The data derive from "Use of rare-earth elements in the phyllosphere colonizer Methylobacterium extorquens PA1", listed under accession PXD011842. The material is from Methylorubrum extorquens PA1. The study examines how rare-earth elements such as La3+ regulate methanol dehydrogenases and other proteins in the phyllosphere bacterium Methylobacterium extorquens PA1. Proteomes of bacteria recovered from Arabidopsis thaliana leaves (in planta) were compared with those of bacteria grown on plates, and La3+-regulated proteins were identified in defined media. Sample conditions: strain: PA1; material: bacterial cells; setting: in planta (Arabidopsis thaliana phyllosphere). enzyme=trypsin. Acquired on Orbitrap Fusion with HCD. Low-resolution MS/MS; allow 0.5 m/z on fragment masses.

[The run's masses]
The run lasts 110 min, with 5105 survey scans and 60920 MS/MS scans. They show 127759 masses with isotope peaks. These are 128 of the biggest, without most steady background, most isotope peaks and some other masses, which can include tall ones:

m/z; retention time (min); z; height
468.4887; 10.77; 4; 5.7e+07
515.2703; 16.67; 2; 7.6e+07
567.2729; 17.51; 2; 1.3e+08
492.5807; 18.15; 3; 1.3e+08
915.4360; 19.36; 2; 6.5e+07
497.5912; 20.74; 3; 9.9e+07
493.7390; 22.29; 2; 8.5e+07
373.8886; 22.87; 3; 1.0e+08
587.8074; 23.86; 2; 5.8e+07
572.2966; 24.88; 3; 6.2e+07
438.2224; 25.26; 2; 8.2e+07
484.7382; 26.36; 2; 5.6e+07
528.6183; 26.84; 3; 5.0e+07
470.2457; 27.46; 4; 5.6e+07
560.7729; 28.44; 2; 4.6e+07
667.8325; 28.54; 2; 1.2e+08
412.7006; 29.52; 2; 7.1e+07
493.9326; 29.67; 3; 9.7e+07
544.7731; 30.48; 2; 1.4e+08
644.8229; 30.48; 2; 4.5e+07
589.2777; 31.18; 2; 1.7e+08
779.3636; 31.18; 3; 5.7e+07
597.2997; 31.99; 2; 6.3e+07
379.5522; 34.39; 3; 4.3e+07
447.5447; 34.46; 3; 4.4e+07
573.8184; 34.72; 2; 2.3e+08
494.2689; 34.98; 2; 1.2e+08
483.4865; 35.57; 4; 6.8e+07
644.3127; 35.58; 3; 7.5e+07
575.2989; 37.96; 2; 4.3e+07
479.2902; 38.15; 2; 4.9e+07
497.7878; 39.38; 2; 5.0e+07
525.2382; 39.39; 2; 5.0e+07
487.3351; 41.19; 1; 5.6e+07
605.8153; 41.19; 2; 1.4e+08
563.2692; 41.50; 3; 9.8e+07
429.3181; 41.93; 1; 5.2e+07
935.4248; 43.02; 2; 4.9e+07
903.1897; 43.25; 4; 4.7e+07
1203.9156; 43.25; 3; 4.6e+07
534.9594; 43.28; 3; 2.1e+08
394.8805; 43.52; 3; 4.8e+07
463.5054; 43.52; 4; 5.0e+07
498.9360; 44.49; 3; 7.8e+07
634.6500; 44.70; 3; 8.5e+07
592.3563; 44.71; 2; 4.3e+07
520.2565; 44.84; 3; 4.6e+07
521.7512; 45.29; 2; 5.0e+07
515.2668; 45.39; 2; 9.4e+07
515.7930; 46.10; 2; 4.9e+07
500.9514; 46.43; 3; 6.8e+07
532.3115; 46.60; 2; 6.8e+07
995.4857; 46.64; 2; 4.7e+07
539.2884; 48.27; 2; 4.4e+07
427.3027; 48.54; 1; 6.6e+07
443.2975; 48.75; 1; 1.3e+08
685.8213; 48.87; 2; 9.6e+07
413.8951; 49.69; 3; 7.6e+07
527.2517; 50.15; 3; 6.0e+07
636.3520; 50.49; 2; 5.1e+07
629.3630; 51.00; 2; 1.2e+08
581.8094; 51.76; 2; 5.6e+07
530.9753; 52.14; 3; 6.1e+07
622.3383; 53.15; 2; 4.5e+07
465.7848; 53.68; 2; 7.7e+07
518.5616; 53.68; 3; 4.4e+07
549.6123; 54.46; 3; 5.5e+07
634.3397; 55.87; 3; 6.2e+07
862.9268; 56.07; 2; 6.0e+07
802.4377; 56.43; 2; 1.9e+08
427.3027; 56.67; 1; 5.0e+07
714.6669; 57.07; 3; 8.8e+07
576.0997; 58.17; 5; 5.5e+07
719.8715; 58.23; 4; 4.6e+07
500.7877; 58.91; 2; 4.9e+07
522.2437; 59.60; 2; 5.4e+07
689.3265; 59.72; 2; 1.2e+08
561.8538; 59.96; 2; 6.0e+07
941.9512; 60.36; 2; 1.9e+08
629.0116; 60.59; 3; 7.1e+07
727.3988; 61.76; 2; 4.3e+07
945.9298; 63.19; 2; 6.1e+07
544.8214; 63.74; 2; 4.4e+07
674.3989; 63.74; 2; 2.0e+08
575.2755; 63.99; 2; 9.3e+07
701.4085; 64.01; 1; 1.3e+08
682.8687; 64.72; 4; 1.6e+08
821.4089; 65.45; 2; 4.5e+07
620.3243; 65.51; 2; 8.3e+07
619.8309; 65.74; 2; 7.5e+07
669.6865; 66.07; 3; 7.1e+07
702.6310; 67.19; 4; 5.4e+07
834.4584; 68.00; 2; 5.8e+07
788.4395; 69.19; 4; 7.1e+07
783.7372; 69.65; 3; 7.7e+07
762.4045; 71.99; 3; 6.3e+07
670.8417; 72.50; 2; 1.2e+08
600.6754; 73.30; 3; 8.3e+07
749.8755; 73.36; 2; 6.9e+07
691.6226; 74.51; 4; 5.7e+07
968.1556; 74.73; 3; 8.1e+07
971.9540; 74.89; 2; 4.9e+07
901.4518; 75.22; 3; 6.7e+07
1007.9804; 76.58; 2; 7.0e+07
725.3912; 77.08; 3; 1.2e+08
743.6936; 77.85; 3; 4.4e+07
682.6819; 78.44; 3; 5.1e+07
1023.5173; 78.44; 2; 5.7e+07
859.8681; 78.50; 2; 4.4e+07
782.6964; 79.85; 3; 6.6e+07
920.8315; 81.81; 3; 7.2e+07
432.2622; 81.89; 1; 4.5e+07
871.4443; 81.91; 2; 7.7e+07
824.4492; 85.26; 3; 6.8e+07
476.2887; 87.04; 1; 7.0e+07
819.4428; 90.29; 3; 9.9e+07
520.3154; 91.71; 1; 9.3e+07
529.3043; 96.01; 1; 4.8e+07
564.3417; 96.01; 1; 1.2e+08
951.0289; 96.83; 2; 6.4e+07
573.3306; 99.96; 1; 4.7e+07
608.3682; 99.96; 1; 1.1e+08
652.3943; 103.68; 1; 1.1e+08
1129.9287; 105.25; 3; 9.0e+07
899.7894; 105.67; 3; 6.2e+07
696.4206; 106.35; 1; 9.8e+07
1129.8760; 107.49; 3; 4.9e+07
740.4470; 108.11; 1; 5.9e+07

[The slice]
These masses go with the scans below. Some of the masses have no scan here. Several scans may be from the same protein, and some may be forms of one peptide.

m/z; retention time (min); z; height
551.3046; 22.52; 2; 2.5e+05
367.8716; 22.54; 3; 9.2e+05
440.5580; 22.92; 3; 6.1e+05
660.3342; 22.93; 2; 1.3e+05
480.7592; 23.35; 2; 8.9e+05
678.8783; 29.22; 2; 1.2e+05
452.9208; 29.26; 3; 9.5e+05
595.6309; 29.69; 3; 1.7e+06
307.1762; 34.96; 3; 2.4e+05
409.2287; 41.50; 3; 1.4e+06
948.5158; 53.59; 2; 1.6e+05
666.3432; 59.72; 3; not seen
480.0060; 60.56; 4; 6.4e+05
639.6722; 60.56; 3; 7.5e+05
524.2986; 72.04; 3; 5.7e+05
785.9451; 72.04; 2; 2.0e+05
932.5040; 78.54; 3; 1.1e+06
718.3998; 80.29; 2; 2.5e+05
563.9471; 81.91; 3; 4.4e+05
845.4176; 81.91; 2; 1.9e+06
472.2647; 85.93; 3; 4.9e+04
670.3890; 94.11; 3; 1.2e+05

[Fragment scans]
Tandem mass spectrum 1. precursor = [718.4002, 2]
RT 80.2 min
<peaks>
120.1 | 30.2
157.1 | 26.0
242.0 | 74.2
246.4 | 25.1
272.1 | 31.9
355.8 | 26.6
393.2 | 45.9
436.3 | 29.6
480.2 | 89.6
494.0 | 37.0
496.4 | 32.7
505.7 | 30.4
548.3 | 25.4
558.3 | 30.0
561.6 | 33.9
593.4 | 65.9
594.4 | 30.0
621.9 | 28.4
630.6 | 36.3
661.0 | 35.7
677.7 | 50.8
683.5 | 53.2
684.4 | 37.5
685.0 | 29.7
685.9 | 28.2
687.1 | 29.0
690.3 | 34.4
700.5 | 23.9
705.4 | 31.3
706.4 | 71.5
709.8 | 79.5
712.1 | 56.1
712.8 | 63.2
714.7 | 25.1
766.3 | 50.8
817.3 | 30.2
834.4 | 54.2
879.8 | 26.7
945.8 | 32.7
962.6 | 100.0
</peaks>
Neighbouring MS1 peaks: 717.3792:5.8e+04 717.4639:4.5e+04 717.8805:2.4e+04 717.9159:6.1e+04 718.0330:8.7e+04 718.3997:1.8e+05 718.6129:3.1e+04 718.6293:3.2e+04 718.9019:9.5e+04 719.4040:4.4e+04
Call: ASTLTQQLLSFAR
Confidence: 99%
Protein: histidine kinase (KEC54_17380, A0AAX3WBG0, Methylorubrum extorquens)
What each peak is:
<peaks>
120.1 | 30.2 (F immonium)
157.1 | 26.0 (y1-H2O)
242.0 | 74.2 (b3-H2O)
246.4 | 25.1 (?)
272.1 | 31.9 (?)
355.8 | 26.6 (?)
393.2 | 45.9 (y3)
436.3 | 29.6 (?)
480.2 | 89.6 (y4)
494.0 | 37.0 (?)
496.4 | 32.7 (?)
505.7 | 30.4 (?)
548.3 | 25.4 (?)
558.3 | 30.0 (?)
561.6 | 33.9 (?)
593.4 | 65.9 (y5)
594.4 | 30.0 (y5 iso1)
621.9 | 28.4 (?)
630.6 | 36.3 (?)
661.0 | 35.7 (?)
677.7 | 50.8 (?)
683.5 | 53.2 (?)
684.4 | 37.5 (?)
685.0 | 29.7 (?)
685.9 | 28.2 (?)
687.1 | 29.0 (?)
690.3 | 34.4 (?)
700.5 | 23.9 (?)
705.4 | 31.3 (?)
706.4 | 71.5 (y6)
709.8 | 79.5 (?)
712.1 | 56.1 (?)
712.8 | 63.2 (?)
714.7 | 25.1 (?)
766.3 | 50.8 (?)
817.3 | 30.2 (?)
834.4 | 54.2 (y7)
879.8 | 26.7 (?)
945.8 | 32.7 (?)
962.6 | 100.0 (y8)
</peaks>

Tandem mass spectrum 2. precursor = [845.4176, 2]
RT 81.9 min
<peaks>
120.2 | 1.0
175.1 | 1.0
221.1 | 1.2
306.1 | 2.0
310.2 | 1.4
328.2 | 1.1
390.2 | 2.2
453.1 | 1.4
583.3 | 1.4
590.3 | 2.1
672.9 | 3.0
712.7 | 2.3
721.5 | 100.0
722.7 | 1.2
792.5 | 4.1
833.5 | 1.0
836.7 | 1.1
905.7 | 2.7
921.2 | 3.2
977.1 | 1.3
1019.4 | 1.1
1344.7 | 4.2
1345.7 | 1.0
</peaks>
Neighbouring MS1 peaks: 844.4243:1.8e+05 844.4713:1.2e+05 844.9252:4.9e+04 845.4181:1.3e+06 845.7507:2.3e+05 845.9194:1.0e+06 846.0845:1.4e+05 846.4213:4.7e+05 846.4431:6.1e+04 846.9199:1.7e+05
Call: FTPPDNLLAMAESGAR
Confidence: 90%
Protein: enoyl-CoA hydratase (Mchl_3565, B7KVH7, Methylorubrum extorquens)
What each peak is:
<peaks>
120.2 | 1.0 (?)
175.1 | 1.0 (y1)
221.1 | 1.2 (?)
306.1 | 2.0 (?)
310.2 | 1.4 (?)
328.2 | 1.1 (b3-H2O)
390.2 | 2.2 (y4)
453.1 | 1.4 (?)
583.3 | 1.4 (?)
590.3 | 2.1 (y6)
672.9 | 3.0 (y13^2+)
712.7 | 2.3 (?)
721.5 | 100.0 (y7 or y14^2+)
722.7 | 1.2 (?)
792.5 | 4.1 (y8)
833.5 | 1.0 (?)
836.7 | 1.1 (?)
905.7 | 2.7 (y9)
921.2 | 3.2 (?)
977.1 | 1.3 (?)
1019.4 | 1.1 (?)
1344.7 | 4.2 (y13)
1345.7 | 1.0 (y13 iso1)
</peaks>

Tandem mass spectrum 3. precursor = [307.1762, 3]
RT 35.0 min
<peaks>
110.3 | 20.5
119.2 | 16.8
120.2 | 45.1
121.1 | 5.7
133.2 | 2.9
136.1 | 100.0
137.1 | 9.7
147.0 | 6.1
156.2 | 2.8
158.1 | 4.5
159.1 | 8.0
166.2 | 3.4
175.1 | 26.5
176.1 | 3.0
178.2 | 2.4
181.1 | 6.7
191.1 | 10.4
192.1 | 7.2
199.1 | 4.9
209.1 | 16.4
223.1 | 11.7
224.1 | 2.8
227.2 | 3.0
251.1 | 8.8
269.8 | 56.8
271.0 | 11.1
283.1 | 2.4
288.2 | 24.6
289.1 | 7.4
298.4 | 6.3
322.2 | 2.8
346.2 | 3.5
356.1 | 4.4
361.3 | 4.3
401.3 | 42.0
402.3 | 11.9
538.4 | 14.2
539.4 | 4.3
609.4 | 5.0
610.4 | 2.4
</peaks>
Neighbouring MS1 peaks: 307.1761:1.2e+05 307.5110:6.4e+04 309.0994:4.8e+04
Call: YFAHILR
Confidence: 99%
Protein: enoyl-CoA hydratase (Mchl_3565, B7KVH7, Methylorubrum extorquens)
What each peak is:
<peaks>
110.3 | 20.5 (?)
119.2 | 16.8 (?)
120.2 | 45.1 (F immonium)
121.1 | 5.7 (?)
133.2 | 2.9 (?)
136.1 | 100.0 (Y immonium)
137.1 | 9.7 (?)
147.0 | 6.1 (?)
156.2 | 2.8 (?)
158.1 | 4.5 (y1-NH3)
159.1 | 8.0 (?)
166.2 | 3.4 (?)
175.1 | 26.5 (y1)
176.1 | 3.0 (?)
178.2 | 2.4 (?)
181.1 | 6.7 (?)
191.1 | 10.4 (?)
192.1 | 7.2 (?)
199.1 | 4.9 (?)
209.1 | 16.4 (?)
223.1 | 11.7 (?)
224.1 | 2.8 (?)
227.2 | 3.0 (?)
251.1 | 8.8 (b4-H2O^2+)
269.8 | 56.8 (y4^2+)
271.0 | 11.1 (?)
283.1 | 2.4 (a2)
288.2 | 24.6 (y2)
289.1 | 7.4 (?)
298.4 | 6.3 (?)
322.2 | 2.8 (?)
346.2 | 3.5 (?)
356.1 | 4.4 (?)
361.3 | 4.3 (?)
401.3 | 42.0 (y3)
402.3 | 11.9 (y3 iso1)
538.4 | 14.2 (y4)
539.4 | 4.3 (y4 iso1)
609.4 | 5.0 (y5)
610.4 | 2.4 (y5 iso1)
</peaks>

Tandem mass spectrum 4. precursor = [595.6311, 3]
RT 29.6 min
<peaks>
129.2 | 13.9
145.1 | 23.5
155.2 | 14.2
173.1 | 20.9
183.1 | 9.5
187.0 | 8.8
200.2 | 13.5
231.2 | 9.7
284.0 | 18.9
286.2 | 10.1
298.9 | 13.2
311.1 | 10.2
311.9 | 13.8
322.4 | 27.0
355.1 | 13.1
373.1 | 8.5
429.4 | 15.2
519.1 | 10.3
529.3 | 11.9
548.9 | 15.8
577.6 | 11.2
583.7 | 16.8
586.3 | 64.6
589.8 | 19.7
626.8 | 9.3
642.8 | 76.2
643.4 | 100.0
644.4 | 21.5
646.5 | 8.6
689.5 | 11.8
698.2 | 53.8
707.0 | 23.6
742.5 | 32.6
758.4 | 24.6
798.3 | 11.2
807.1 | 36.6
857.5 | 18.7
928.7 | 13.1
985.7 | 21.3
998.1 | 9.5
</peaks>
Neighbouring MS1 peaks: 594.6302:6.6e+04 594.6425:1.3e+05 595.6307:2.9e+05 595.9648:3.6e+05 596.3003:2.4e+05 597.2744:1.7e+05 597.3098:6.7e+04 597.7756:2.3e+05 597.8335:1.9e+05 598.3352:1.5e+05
Call: ATEAQLGEGAVDPDQKR
Confidence: 99%
Protein: enoyl-CoA hydratase (Mchl_3565, B7KVH7, Methylorubrum extorquens)
What each peak is:
<peaks>
129.2 | 13.9 (?)
145.1 | 23.5 (a2)
155.2 | 14.2 (b2-H2O)
173.1 | 20.9 (b2)
183.1 | 9.5 (?)
187.0 | 8.8 (?)
200.2 | 13.5 (?)
231.2 | 9.7 (?)
284.0 | 18.9 (?)
286.2 | 10.1 (?)
298.9 | 13.2 (?)
311.1 | 10.2 (?)
311.9 | 13.8 (?)
322.4 | 27.0 (y5^2+)
355.1 | 13.1 (?)
373.1 | 8.5 (b4)
429.4 | 15.2 (?)
519.1 | 10.3 (?)
529.3 | 11.9 (y4-NH3)
548.9 | 15.8 (y10-H2O^2+)
577.6 | 11.2 (y11-H2O^2+)
583.7 | 16.8 (?)
586.3 | 64.6 (y11^2+)
589.8 | 19.7 (parent-H2O^3+)
626.8 | 9.3 (?)
642.8 | 76.2 (y12^2+)
643.4 | 100.0 (y5)
644.4 | 21.5 (y5 iso1)
646.5 | 8.6 (?)
689.5 | 11.8 (?)
698.2 | 53.8 (y13-H2O^2+)
707.0 | 23.6 (y13^2+)
742.5 | 32.6 (y14^2+)
758.4 | 24.6 (y6)
798.3 | 11.2 (?)
807.1 | 36.6 (y15^2+)
857.5 | 18.7 (y7 or b9)
928.7 | 13.1 (y8 or b10)
985.7 | 21.3 (y9)
998.1 | 9.5 (?)
</peaks>

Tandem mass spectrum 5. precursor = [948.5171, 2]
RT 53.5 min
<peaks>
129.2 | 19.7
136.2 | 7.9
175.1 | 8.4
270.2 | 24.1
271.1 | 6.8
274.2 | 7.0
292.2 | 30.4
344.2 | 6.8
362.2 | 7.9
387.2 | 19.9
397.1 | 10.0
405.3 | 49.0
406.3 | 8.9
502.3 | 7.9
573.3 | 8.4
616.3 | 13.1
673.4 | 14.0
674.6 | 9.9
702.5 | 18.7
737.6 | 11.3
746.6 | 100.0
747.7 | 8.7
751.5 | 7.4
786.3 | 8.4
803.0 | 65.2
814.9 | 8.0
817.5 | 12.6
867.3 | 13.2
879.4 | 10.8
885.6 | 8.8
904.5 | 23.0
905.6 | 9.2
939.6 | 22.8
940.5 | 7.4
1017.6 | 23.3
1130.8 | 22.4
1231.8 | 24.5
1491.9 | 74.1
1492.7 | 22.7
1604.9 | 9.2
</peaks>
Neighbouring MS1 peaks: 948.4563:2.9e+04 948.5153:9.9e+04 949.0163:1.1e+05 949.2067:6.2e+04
Call: no peptide assigned

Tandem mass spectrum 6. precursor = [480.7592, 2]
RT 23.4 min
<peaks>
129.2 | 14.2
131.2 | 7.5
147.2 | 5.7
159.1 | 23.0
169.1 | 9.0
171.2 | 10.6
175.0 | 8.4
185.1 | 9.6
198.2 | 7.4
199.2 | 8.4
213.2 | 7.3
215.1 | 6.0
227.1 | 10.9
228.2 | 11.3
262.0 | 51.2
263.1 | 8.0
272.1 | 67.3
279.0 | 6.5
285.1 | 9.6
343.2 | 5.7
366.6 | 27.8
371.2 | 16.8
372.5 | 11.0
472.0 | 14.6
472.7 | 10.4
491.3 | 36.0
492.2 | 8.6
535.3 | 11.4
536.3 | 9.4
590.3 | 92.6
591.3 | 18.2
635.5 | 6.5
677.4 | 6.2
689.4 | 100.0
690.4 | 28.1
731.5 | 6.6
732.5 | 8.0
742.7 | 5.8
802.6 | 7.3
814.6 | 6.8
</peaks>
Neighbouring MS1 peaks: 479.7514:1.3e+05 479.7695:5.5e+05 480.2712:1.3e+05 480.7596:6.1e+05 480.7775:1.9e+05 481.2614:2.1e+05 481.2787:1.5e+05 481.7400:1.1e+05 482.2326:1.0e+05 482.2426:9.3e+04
Call: TGIVVNDSR
Confidence: 99%
Protein: enoyl-CoA hydratase (Mchl_3565, B7KVH7, Methylorubrum extorquens)
What each peak is:
<peaks>
129.2 | 14.2 (?)
131.2 | 7.5 (a2)
147.2 | 5.7 (?)
159.1 | 23.0 (b2)
169.1 | 9.0 (?)
171.2 | 10.6 (?)
175.0 | 8.4 (y1)
185.1 | 9.6 (?)
198.2 | 7.4 (?)
199.2 | 8.4 (?)
213.2 | 7.3 (?)
215.1 | 6.0 (?)
227.1 | 10.9 (?)
228.2 | 11.3 (?)
262.0 | 51.2 (y2)
263.1 | 8.0 (?)
272.1 | 67.3 (b3)
279.0 | 6.5 (?)
285.1 | 9.6 (?)
343.2 | 5.7 (a4)
366.6 | 27.8 (?)
371.2 | 16.8 (b4)
372.5 | 11.0 (?)
472.0 | 14.6 (parent-H2O^2+)
472.7 | 10.4 (?)
491.3 | 36.0 (y4)
492.2 | 8.6 (y4 iso1)
535.3 | 11.4 (?)
536.3 | 9.4 (?)
590.3 | 92.6 (y5)
591.3 | 18.2 (y5 iso1)
635.5 | 6.5 (?)
677.4 | 6.2 (?)
689.4 | 100.0 (y6)
690.4 | 28.1 (y6 iso1)
731.5 | 6.6 (?)
732.5 | 8.0 (?)
742.7 | 5.8 (?)
802.6 | 7.3 (y7)
814.6 | 6.8 (?)
</peaks>

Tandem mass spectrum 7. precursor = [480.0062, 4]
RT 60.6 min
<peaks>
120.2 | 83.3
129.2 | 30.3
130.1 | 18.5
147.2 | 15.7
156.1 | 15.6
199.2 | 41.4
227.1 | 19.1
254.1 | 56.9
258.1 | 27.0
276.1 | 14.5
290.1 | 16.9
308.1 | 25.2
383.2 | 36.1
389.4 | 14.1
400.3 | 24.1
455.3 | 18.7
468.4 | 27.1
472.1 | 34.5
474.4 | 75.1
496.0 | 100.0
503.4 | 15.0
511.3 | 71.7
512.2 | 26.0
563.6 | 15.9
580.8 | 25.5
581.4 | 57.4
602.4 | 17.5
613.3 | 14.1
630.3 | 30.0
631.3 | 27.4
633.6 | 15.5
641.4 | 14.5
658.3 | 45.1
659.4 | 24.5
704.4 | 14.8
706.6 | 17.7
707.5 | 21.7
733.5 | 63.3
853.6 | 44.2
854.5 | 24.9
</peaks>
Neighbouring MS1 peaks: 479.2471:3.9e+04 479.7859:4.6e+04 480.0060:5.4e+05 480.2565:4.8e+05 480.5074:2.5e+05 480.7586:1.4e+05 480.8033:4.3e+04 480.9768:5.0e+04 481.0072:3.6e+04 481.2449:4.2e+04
Call: RPEQFVGIHFFSPVEK
Confidence: 99%
Protein: enoyl-CoA hydratase (Mchl_3565, B7KVH7, Methylorubrum extorquens)
What each peak is:
<peaks>
120.2 | 83.3 (F immonium)
129.2 | 30.3 (a1 or y1-H2O)
130.1 | 18.5 (?)
147.2 | 15.7 (y1)
156.1 | 15.6 (?)
199.2 | 41.4 (?)
227.1 | 19.1 (?)
254.1 | 56.9 (b2)
258.1 | 27.0 (y2-H2O)
276.1 | 14.5 (y2)
290.1 | 16.9 (?)
308.1 | 25.2 (?)
383.2 | 36.1 (b3)
389.4 | 14.1 (?)
400.3 | 24.1 (?)
455.3 | 18.7 (y4-NH3 or b8-H2O^2+)
468.4 | 27.1 (?)
472.1 | 34.5 (y4)
474.4 | 75.1 (?)
496.0 | 100.0 (y8^2+)
503.4 | 15.0 (?)
511.3 | 71.7 (b4)
512.2 | 26.0 (b4 iso1)
563.6 | 15.9 (?)
580.8 | 25.5 (y10^2+)
581.4 | 57.4 (?)
602.4 | 17.5 (?)
613.3 | 14.1 (?)
630.3 | 30.0 (y11^2+ or a5)
631.3 | 27.4 (?)
633.6 | 15.5 (?)
641.4 | 14.5 (?)
658.3 | 45.1 (b5)
659.4 | 24.5 (b5 iso1)
704.4 | 14.8 (?)
706.6 | 17.7 (?)
707.5 | 21.7 (?)
733.5 | 63.3 (?)
853.6 | 44.2 (y7)
854.5 | 24.9 (y7 iso1)
</peaks>

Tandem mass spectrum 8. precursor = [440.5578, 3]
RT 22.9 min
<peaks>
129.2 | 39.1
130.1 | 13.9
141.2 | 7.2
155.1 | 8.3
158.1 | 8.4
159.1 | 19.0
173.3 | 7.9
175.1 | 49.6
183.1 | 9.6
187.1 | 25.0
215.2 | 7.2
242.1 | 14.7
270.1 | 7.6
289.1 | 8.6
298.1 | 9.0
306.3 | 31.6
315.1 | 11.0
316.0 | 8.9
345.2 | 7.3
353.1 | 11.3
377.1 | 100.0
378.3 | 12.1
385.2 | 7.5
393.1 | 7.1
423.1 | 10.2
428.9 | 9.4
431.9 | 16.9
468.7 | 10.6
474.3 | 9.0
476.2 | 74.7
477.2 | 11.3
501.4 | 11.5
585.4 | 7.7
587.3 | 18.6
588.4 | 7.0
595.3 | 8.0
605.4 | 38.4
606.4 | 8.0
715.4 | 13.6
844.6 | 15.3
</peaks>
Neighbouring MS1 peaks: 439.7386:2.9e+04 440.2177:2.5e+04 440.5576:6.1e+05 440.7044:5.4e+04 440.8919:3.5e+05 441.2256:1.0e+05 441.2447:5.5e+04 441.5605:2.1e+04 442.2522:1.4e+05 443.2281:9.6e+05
Call: LKASEGEEVAMR
Confidence: 99%
Protein: enoyl-CoA hydratase (Mchl_3565, B7KVH7, Methylorubrum extorquens)
What each peak is:
<peaks>
129.2 | 39.1 (?)
130.1 | 13.9 (?)
141.2 | 7.2 (?)
155.1 | 8.3 (?)
158.1 | 8.4 (y1-NH3)
159.1 | 19.0 (?)
173.3 | 7.9 (?)
175.1 | 49.6 (y1)
183.1 | 9.6 (?)
187.1 | 25.0 (?)
215.2 | 7.2 (?)
242.1 | 14.7 (b2)
270.1 | 7.6 (?)
289.1 | 8.6 (y2-NH3)
298.1 | 9.0 (?)
306.3 | 31.6 (y2)
315.1 | 11.0 (?)
316.0 | 8.9 (?)
345.2 | 7.3 (?)
353.1 | 11.3 (?)
377.1 | 100.0 (y3)
378.3 | 12.1 (y3 iso1)
385.2 | 7.5 (?)
393.1 | 7.1 (?)
423.1 | 10.2 (b8^2+)
428.9 | 9.4 (?)
431.9 | 16.9 (?)
468.7 | 10.6 (?)
474.3 | 9.0 (?)
476.2 | 74.7 (y4)
477.2 | 11.3 (y4 iso1)
501.4 | 11.5 (a5)
585.4 | 7.7 (?)
587.3 | 18.6 (y5-H2O)
588.4 | 7.0 (?)
595.3 | 8.0 (?)
605.4 | 38.4 (y5)
606.4 | 8.0 (y5 iso1)
715.4 | 13.6 (b7)
844.6 | 15.3 (b8)
</peaks>

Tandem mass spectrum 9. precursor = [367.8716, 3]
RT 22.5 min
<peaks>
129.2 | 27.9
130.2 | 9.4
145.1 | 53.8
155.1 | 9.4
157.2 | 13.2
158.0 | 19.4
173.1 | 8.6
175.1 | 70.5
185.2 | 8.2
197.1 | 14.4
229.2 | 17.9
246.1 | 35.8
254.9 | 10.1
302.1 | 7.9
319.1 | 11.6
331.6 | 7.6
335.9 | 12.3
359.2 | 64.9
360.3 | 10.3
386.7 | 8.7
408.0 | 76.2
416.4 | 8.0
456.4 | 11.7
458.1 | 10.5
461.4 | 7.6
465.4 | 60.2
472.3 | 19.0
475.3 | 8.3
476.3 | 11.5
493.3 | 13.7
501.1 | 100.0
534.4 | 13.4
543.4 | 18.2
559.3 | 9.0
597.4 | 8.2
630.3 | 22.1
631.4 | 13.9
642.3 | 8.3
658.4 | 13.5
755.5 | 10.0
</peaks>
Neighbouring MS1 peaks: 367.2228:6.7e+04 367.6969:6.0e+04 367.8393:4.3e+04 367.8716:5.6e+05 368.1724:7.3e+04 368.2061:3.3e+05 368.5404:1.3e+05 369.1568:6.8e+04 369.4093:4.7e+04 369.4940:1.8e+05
Call: TADRDALLAR
Confidence: 99%
Protein: enoyl-CoA hydratase (Mchl_3565, B7KVH7, Methylorubrum extorquens)
What each peak is:
<peaks>
129.2 | 27.9 (?)
130.2 | 9.4 (?)
145.1 | 53.8 (a2)
155.1 | 9.4 (b2-H2O)
157.2 | 13.2 (?)
158.0 | 19.4 (?)
173.1 | 8.6 (b2)
175.1 | 70.5 (y1)
185.2 | 8.2 (?)
197.1 | 14.4 (?)
229.2 | 17.9 (?)
246.1 | 35.8 (y2)
254.9 | 10.1 (?)
302.1 | 7.9 (?)
319.1 | 11.6 (?)
331.6 | 7.6 (?)
335.9 | 12.3 (?)
359.2 | 64.9 (y3)
360.3 | 10.3 (y3 iso1)
386.7 | 8.7 (?)
408.0 | 76.2 (y7^2+)
416.4 | 8.0 (?)
456.4 | 11.7 (?)
458.1 | 10.5 (?)
461.4 | 7.6 (?)
465.4 | 60.2 (y8^2+)
472.3 | 19.0 (y4)
475.3 | 8.3 (?)
476.3 | 11.5 (?)
493.3 | 13.7 (?)
501.1 | 100.0 (y9^2+)
534.4 | 13.4 (?)
543.4 | 18.2 (y5)
559.3 | 9.0 (b5)
597.4 | 8.2 (?)
630.3 | 22.1 (b6)
631.4 | 13.9 (?)
642.3 | 8.3 (?)
658.4 | 13.5 (y6)
755.5 | 10.0 (?)
</peaks>

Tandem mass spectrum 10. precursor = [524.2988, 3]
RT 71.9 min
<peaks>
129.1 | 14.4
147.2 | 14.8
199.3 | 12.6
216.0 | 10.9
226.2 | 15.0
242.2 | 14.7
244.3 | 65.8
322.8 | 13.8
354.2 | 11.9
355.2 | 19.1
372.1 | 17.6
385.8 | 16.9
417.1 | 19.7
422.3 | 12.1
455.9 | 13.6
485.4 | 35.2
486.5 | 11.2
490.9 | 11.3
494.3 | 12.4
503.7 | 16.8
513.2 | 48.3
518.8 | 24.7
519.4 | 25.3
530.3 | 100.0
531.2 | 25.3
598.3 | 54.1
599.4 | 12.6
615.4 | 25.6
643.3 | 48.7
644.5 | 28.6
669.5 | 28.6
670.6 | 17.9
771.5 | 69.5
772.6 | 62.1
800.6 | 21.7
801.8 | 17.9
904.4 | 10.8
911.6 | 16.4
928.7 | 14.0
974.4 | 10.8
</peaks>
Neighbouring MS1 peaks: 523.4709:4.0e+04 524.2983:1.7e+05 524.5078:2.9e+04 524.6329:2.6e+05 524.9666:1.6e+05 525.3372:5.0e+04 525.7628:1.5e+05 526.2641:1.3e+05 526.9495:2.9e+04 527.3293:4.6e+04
Call: RMEILQMALLQPK
Confidence: 99%
Protein: Fe-S cluster assembly ATPase SufC (sufC, A0A1S1P444, Methylorubrum extorquens)
What each peak is:
<peaks>
129.1 | 14.4 (a1 or y1-H2O)
147.2 | 14.8 (y1)
199.3 | 12.6 (?)
216.0 | 10.9 (?)
226.2 | 15.0 (y2-H2O)
242.2 | 14.7 (?)
244.3 | 65.8 (y2)
322.8 | 13.8 (?)
354.2 | 11.9 (y3-H2O)
355.2 | 19.1 (y3-NH3)
372.1 | 17.6 (?)
385.8 | 16.9 (?)
417.1 | 19.7 (b3)
422.3 | 12.1 (?)
455.9 | 13.6 (?)
485.4 | 35.2 (y4)
486.5 | 11.2 (y4 iso1)
490.9 | 11.3 (?)
494.3 | 12.4 (?)
503.7 | 16.8 (?)
513.2 | 48.3 (?)
518.8 | 24.7 (?)
519.4 | 25.3 (?)
530.3 | 100.0 (b4)
531.2 | 25.3 (b4 iso1)
598.3 | 54.1 (y5)
599.4 | 12.6 (y5 iso1)
615.4 | 25.6 (a5)
643.3 | 48.7 (b5)
644.5 | 28.6 (?)
669.5 | 28.6 (y6)
670.6 | 17.9 (?)
771.5 | 69.5 (b6)
772.6 | 62.1 (?)
800.6 | 21.7 (y7)
801.8 | 17.9 (?)
904.4 | 10.8 (?)
911.6 | 16.4 (?)
928.7 | 14.0 (y8)
974.4 | 10.8 (?)
</peaks>

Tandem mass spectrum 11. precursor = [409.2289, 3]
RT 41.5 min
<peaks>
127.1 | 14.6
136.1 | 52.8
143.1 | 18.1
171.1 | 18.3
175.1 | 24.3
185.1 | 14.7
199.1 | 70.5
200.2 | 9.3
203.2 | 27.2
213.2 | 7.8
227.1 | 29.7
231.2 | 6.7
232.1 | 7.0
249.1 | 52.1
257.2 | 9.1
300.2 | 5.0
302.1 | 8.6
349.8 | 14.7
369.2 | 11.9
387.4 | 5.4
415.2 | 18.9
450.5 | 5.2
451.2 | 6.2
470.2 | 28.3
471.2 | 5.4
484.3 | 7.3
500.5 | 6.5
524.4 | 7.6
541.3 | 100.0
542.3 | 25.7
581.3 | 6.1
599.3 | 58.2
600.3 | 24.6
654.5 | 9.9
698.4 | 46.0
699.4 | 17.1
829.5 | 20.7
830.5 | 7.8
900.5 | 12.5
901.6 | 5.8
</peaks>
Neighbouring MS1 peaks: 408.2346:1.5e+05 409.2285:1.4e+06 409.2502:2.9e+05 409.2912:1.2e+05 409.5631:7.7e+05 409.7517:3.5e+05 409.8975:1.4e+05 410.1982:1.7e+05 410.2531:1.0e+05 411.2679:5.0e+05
Call: LLVAMVETHGR
Confidence: 99%
Protein: enoyl-CoA hydratase (Mchl_3565, B7KVH7, Methylorubrum extorquens)
What each peak is:
<peaks>
127.1 | 14.6 (?)
136.1 | 52.8 (?)
143.1 | 18.1 (?)
171.1 | 18.3 (?)
175.1 | 24.3 (y1)
185.1 | 14.7 (y3^2+)
199.1 | 70.5 (a2)
200.2 | 9.3 (?)
203.2 | 27.2 (?)
213.2 | 7.8 (?)
227.1 | 29.7 (b2)
231.2 | 6.7 (?)
232.1 | 7.0 (y2)
249.1 | 52.1 (?)
257.2 | 9.1 (?)
300.2 | 5.0 (y5^2+)
302.1 | 8.6 (?)
349.8 | 14.7 (y6^2+)
369.2 | 11.9 (y3)
387.4 | 5.4 (?)
415.2 | 18.9 (y7^2+)
450.5 | 5.2 (?)
451.2 | 6.2 (y8^2+)
470.2 | 28.3 (y4)
471.2 | 5.4 (y4 iso1)
484.3 | 7.3 (?)
500.5 | 6.5 (y9^2+)
524.4 | 7.6 (?)
541.3 | 100.0 (?)
542.3 | 25.7 (?)
581.3 | 6.1 (y5-H2O)
599.3 | 58.2 (y5)
600.3 | 24.6 (y5 iso1)
654.5 | 9.9 (?)
698.4 | 46.0 (y6)
699.4 | 17.1 (y6 iso1)
829.5 | 20.7 (y7)
830.5 | 7.8 (y7 iso1)
900.5 | 12.5 (y8)
901.6 | 5.8 (y8 iso1)
</peaks>

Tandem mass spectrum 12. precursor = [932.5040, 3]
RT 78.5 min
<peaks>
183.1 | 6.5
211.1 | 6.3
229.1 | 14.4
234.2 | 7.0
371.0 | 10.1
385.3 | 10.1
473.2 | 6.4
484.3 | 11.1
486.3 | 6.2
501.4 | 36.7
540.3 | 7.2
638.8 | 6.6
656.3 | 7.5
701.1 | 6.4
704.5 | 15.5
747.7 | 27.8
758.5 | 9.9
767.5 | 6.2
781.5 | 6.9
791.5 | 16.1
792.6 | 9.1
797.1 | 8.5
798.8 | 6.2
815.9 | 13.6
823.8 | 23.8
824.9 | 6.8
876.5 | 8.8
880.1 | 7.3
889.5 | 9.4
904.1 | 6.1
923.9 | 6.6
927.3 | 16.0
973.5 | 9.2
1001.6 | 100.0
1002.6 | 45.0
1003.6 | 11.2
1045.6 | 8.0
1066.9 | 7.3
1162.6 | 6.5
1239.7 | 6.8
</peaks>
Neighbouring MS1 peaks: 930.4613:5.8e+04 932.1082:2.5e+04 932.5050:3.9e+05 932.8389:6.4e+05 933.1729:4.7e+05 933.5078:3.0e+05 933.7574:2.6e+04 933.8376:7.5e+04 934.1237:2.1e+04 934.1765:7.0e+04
Call: VEAALPAHAIFASNTSTLPISGLAQTSK
Confidence: 90%
Protein: enoyl-CoA hydratase (Mchl_3565, B7KVH7, Methylorubrum extorquens)
What each peak is:
<peaks>
183.1 | 6.5 (?)
211.1 | 6.3 (b2-H2O)
229.1 | 14.4 (b2)
234.2 | 7.0 (y2)
371.0 | 10.1 (b4)
385.3 | 10.1 (?)
473.2 | 6.4 (?)
484.3 | 11.1 (b5)
486.3 | 6.2 (?)
501.4 | 36.7 (y10^2+)
540.3 | 7.2 (?)
638.8 | 6.6 (?)
656.3 | 7.5 (?)
701.1 | 6.4 (?)
704.5 | 15.5 (y7)
747.7 | 27.8 (b15^2+)
758.5 | 9.9 (?)
767.5 | 6.2 (?)
781.5 | 6.9 (?)
791.5 | 16.1 (y8)
792.6 | 9.1 (y8 iso1)
797.1 | 8.5 (?)
798.8 | 6.2 (?)
815.9 | 13.6 (?)
823.8 | 23.8 (?)
824.9 | 6.8 (?)
876.5 | 8.8 (?)
880.1 | 7.3 (?)
889.5 | 9.4 (?)
904.1 | 6.1 (?)
923.9 | 6.6 (?)
927.3 | 16.0 (?)
973.5 | 9.2 (b10)
1001.6 | 100.0 (y10)
1002.6 | 45.0 (y10 iso1)
1003.6 | 11.2 (?)
1045.6 | 8.0 (?)
1066.9 | 7.3 (?)
1162.6 | 6.5 (?)
1239.7 | 6.8 (y25-H2O^2+)
</peaks>

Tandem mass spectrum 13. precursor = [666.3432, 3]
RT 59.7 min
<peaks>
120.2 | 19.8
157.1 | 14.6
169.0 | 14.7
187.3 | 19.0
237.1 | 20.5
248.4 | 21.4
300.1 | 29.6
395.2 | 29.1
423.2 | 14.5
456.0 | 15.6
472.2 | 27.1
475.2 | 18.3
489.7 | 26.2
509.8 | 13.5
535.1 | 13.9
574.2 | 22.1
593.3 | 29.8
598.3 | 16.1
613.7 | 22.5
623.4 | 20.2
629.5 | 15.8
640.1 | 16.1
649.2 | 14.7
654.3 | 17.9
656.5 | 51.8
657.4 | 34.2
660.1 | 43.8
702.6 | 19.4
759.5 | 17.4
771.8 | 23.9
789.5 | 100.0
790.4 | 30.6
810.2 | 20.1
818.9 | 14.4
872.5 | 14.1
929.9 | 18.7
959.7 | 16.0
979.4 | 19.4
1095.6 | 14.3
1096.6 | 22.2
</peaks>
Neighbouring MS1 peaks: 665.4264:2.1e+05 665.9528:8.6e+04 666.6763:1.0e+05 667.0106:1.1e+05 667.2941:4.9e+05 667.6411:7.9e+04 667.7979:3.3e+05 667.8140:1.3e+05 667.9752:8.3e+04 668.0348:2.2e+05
Call: HVSVAVTDTGAGIPSDMLAR
Confidence: 90%
Protein: histidine kinase (KEC54_17380, A0AAX3WBG0, Methylorubrum extorquens)
What each peak is:
<peaks>
120.2 | 19.8 (?)
157.1 | 14.6 (y1-H2O)
169.0 | 14.7 (?)
187.3 | 19.0 (?)
237.1 | 20.5 (b2)
248.4 | 21.4 (?)
300.1 | 29.6 (?)
395.2 | 29.1 (y7^2+ or a4)
423.2 | 14.5 (b4)
456.0 | 15.6 (b9^2+)
472.2 | 27.1 (y4-H2O)
475.2 | 18.3 (b10-H2O^2+)
489.7 | 26.2 (?)
509.8 | 13.5 (?)
535.1 | 13.9 (?)
574.2 | 22.1 (?)
593.3 | 29.8 (b6)
598.3 | 16.1 (?)
613.7 | 22.5 (?)
623.4 | 20.2 (?)
629.5 | 15.8 (?)
640.1 | 16.1 (?)
649.2 | 14.7 (?)
654.3 | 17.9 (?)
656.5 | 51.8 (?)
657.4 | 34.2 (?)
660.1 | 43.8 (?)
702.6 | 19.4 (?)
759.5 | 17.4 (?)
771.8 | 23.9 (?)
789.5 | 100.0 (y7)
790.4 | 30.6 (y7 iso1)
810.2 | 20.1 (?)
818.9 | 14.4 (?)
872.5 | 14.1 (?)
929.9 | 18.7 (?)
959.7 | 16.0 (y9)
979.4 | 19.4 (?)
1095.6 | 14.3 (b12)
1096.6 | 22.2 (?)
</peaks>

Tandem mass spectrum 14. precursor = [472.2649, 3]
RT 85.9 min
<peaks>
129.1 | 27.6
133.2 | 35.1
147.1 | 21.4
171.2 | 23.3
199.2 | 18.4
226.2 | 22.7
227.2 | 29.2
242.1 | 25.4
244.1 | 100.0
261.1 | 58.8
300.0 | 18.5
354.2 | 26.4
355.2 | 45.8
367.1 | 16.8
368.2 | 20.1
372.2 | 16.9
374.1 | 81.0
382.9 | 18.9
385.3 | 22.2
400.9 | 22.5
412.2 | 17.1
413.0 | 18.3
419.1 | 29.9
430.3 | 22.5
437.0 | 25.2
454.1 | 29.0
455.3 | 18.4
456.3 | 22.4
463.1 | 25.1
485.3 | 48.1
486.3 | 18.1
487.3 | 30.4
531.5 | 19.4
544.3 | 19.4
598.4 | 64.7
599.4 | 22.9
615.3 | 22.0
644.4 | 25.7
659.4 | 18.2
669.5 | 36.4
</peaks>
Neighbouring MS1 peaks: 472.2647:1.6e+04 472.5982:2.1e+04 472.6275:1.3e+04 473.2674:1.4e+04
Against scan 10, this peptide measures about 156.10 Da lighter. Recurring here: scan 10's y1, y2, y4, y5 and y6. Shifted by that mass: scan 10's b3 to 261.1 (b2 here), b4 to 374.1 (b3 here), b5 to 487.3 (b4 here), b6 to 615.3 (b5 here).
Call: MEILQMALLQPK
Confidence: 99%
Protein: Fe-S cluster assembly ATPase SufC (sufC, A0A1S1P444, Methylorubrum extorquens)
What each peak is:
<peaks>
129.1 | 27.6 (y1-H2O)
133.2 | 35.1 (?)
147.1 | 21.4 (y1)
171.2 | 23.3 (?)
199.2 | 18.4 (?)
226.2 | 22.7 (?)
227.2 | 29.2 (?)
242.1 | 25.4 (?)
244.1 | 100.0 (y2)
261.1 | 58.8 (b2)
300.0 | 18.5 (?)
354.2 | 26.4 (y3-H2O)
355.2 | 45.8 (y3-NH3)
367.1 | 16.8 (?)
368.2 | 20.1 (?)
372.2 | 16.9 (y3)
374.1 | 81.0 (b3)
382.9 | 18.9 (?)
385.3 | 22.2 (?)
400.9 | 22.5 (y7^2+)
412.2 | 17.1 (?)
413.0 | 18.3 (?)
419.1 | 29.9 (?)
430.3 | 22.5 (?)
437.0 | 25.2 (?)
454.1 | 29.0 (?)
455.3 | 18.4 (?)
456.3 | 22.4 (?)
463.1 | 25.1 (?)
485.3 | 48.1 (y4)
486.3 | 18.1 (y4 iso1)
487.3 | 30.4 (b4)
531.5 | 19.4 (?)
544.3 | 19.4 (?)
598.4 | 64.7 (y5)
599.4 | 22.9 (y5 iso1)
615.3 | 22.0 (b5)
644.4 | 25.7 (?)
659.4 | 18.2 (?)
669.5 | 36.4 (y6)
</peaks>

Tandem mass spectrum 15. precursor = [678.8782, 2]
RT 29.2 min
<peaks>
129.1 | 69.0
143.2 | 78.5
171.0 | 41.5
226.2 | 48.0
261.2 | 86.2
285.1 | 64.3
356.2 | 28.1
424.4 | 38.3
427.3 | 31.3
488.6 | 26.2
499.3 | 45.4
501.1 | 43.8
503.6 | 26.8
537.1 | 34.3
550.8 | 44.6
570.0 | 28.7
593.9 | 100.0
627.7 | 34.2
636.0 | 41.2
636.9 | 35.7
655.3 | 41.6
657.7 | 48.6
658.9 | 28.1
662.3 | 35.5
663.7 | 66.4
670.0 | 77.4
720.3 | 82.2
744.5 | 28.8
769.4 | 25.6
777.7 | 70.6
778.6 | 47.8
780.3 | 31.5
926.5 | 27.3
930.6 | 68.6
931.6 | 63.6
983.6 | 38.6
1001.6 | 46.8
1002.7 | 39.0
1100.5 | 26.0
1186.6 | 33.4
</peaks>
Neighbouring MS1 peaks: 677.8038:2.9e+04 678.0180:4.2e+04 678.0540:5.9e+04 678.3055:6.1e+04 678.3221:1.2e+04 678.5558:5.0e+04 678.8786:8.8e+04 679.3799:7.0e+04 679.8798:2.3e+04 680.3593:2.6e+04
Call: AVNAAADKLEINK
Confidence: 99%
Protein: Fe-S cluster assembly ATPase SufC (sufC, A0A1S1P444, Methylorubrum extorquens)
What each peak is:
<peaks>
129.1 | 69.0 (y1-H2O)
143.2 | 78.5 (a2)
171.0 | 41.5 (b2)
226.2 | 48.0 (?)
261.2 | 86.2 (y2)
285.1 | 64.3 (b3)
356.2 | 28.1 (b4)
424.4 | 38.3 (?)
427.3 | 31.3 (b5)
488.6 | 26.2 (?)
499.3 | 45.4 (?)
501.1 | 43.8 (?)
503.6 | 26.8 (y4)
537.1 | 34.3 (y10^2+)
550.8 | 44.6 (?)
570.0 | 28.7 (?)
593.9 | 100.0 (y11^2+)
627.7 | 34.2 (?)
636.0 | 41.2 (?)
636.9 | 35.7 (?)
655.3 | 41.6 (?)
657.7 | 48.6 (?)
658.9 | 28.1 (?)
662.3 | 35.5 (?)
663.7 | 66.4 (?)
670.0 | 77.4 (parent-H2O^2+)
720.3 | 82.2 (?)
744.5 | 28.8 (y6)
769.4 | 25.6 (?)
777.7 | 70.6 (?)
778.6 | 47.8 (?)
780.3 | 31.5 (?)
926.5 | 27.3 (?)
930.6 | 68.6 (y8)
931.6 | 63.6 (?)
983.6 | 38.6 (b10)
1001.6 | 46.8 (y9)
1002.7 | 39.0 (?)
1100.5 | 26.0 (?)
1186.6 | 33.4 (y11)
</peaks>

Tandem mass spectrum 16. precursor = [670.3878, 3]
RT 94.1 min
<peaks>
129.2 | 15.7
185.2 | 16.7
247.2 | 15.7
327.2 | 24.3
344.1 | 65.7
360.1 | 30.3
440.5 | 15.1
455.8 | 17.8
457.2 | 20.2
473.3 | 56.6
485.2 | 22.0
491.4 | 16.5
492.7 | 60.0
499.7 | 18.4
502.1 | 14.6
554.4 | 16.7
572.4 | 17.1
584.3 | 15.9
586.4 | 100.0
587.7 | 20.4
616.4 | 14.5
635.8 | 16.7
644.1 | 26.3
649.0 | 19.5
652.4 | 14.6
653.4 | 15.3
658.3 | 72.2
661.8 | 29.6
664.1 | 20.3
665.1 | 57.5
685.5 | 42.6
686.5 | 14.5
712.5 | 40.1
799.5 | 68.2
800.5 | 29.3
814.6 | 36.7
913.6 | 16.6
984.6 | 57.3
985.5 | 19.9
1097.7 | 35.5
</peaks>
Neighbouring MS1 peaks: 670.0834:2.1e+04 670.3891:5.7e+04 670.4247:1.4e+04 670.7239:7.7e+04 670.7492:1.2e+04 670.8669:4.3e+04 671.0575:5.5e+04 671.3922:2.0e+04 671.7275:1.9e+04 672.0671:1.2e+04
Call: IDRTQAEVALLNVLINAR
Confidence: 99%
Protein: histidine kinase (KEC54_17380, A0AAX3WBG0, Methylorubrum extorquens)
What each peak is:
<peaks>
129.2 | 15.7 (?)
185.2 | 16.7 (?)
247.2 | 15.7 (?)
327.2 | 24.3 (?)
344.1 | 65.7 (?)
360.1 | 30.3 (?)
440.5 | 15.1 (?)
455.8 | 17.8 (?)
457.2 | 20.2 (b8^2+ or y8^2+)
473.3 | 56.6 (y4)
485.2 | 22.0 (?)
491.4 | 16.5 (?)
492.7 | 60.0 (b9^2+)
499.7 | 18.4 (?)
502.1 | 14.6 (?)
554.4 | 16.7 (?)
572.4 | 17.1 (?)
584.3 | 15.9 (?)
586.4 | 100.0 (y5)
587.7 | 20.4 (?)
616.4 | 14.5 (?)
635.8 | 16.7 (?)
644.1 | 26.3 (?)
649.0 | 19.5 (?)
652.4 | 14.6 (?)
653.4 | 15.3 (?)
658.3 | 72.2 (?)
661.8 | 29.6 (?)
664.1 | 20.3 (?)
665.1 | 57.5 (?)
685.5 | 42.6 (y6)
686.5 | 14.5 (y6 iso1)
712.5 | 40.1 (b13^2+)
799.5 | 68.2 (y7)
800.5 | 29.3 (y7 iso1)
814.6 | 36.7 (b7)
913.6 | 16.6 (b8)
984.6 | 57.3 (b9)
985.5 | 19.9 (b9 iso1)
1097.7 | 35.5 (b10)
</peaks>

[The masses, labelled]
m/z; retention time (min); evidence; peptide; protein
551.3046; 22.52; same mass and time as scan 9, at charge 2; TADRDALLAR; enoyl-CoA hydratase (B7KVH7)
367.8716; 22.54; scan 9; TADRDALLAR; enoyl-CoA hydratase (B7KVH7)
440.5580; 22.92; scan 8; LKASEGEEVAMR; enoyl-CoA hydratase (B7KVH7)
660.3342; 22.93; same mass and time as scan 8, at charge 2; LKASEGEEVAMR; enoyl-CoA hydratase (B7KVH7)
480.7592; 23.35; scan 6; TGIVVNDSR; enoyl-CoA hydratase (B7KVH7)
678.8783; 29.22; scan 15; AVNAAADKLEINK; sufC
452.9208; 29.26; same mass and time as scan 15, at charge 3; AVNAAADKLEINK; sufC
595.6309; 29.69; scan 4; ATEAQLGEGAVDPDQKR; enoyl-CoA hydratase (B7KVH7)
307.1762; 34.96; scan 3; YFAHILR; enoyl-CoA hydratase (B7KVH7)
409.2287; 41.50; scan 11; LLVAMVETHGR; enoyl-CoA hydratase (B7KVH7)
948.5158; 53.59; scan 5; unknown; -
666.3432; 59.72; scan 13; HVSVAVTDTGAGIPSDMLAR; histidine kinase (A0AAX3WBG0)
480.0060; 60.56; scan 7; RPEQFVGIHFFSPVEK; enoyl-CoA hydratase (B7KVH7)
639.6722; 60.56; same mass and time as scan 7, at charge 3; RPEQFVGIHFFSPVEK; enoyl-CoA hydratase (B7KVH7)
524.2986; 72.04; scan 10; RMEILQMALLQPK; sufC
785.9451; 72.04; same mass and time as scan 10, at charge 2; RMEILQMALLQPK; sufC
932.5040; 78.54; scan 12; VEAALPAHAIFASNTSTLPISGLAQTSK; enoyl-CoA hydratase (B7KVH7)
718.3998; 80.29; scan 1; ASTLTQQLLSFAR; histidine kinase (A0AAX3WBG0)
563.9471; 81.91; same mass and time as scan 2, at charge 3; FTPPDNLLAMAESGAR; enoyl-CoA hydratase (B7KVH7)
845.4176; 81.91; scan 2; FTPPDNLLAMAESGAR; enoyl-CoA hydratase (B7KVH7)
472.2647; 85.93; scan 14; MEILQMALLQPK; sufC
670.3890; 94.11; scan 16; IDRTQAEVALLNVLINAR; histidine kinase (A0AAX3WBG0)

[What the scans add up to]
- Scans 1, 13 and 16: 3 peptides of histidine kinase (KEC54_17380, A0AAX3WBG0, Methylorubrum extorquens). These scans cover residues 216-228, 273-290 and 317-336 of its 533 residues.
- Scans 2, 3, 4, 6, 7, 8, 9, 11 and 12: 9 peptides of enoyl-CoA hydratase (Mchl_3565, B7KVH7, Methylorubrum extorquens). These scans cover residues 83-94, 289-295, 386-395, 429-472, 502-510, 569-596 and 709-724 of its 733 residues.
- Scans 10, 14 and 15: 3 peptides of Fe-S cluster assembly ATPase SufC (sufC, A0A1S1P444, Methylorubrum extorquens). These scans cover residues 123-135 and 153-165 of its 250 residues.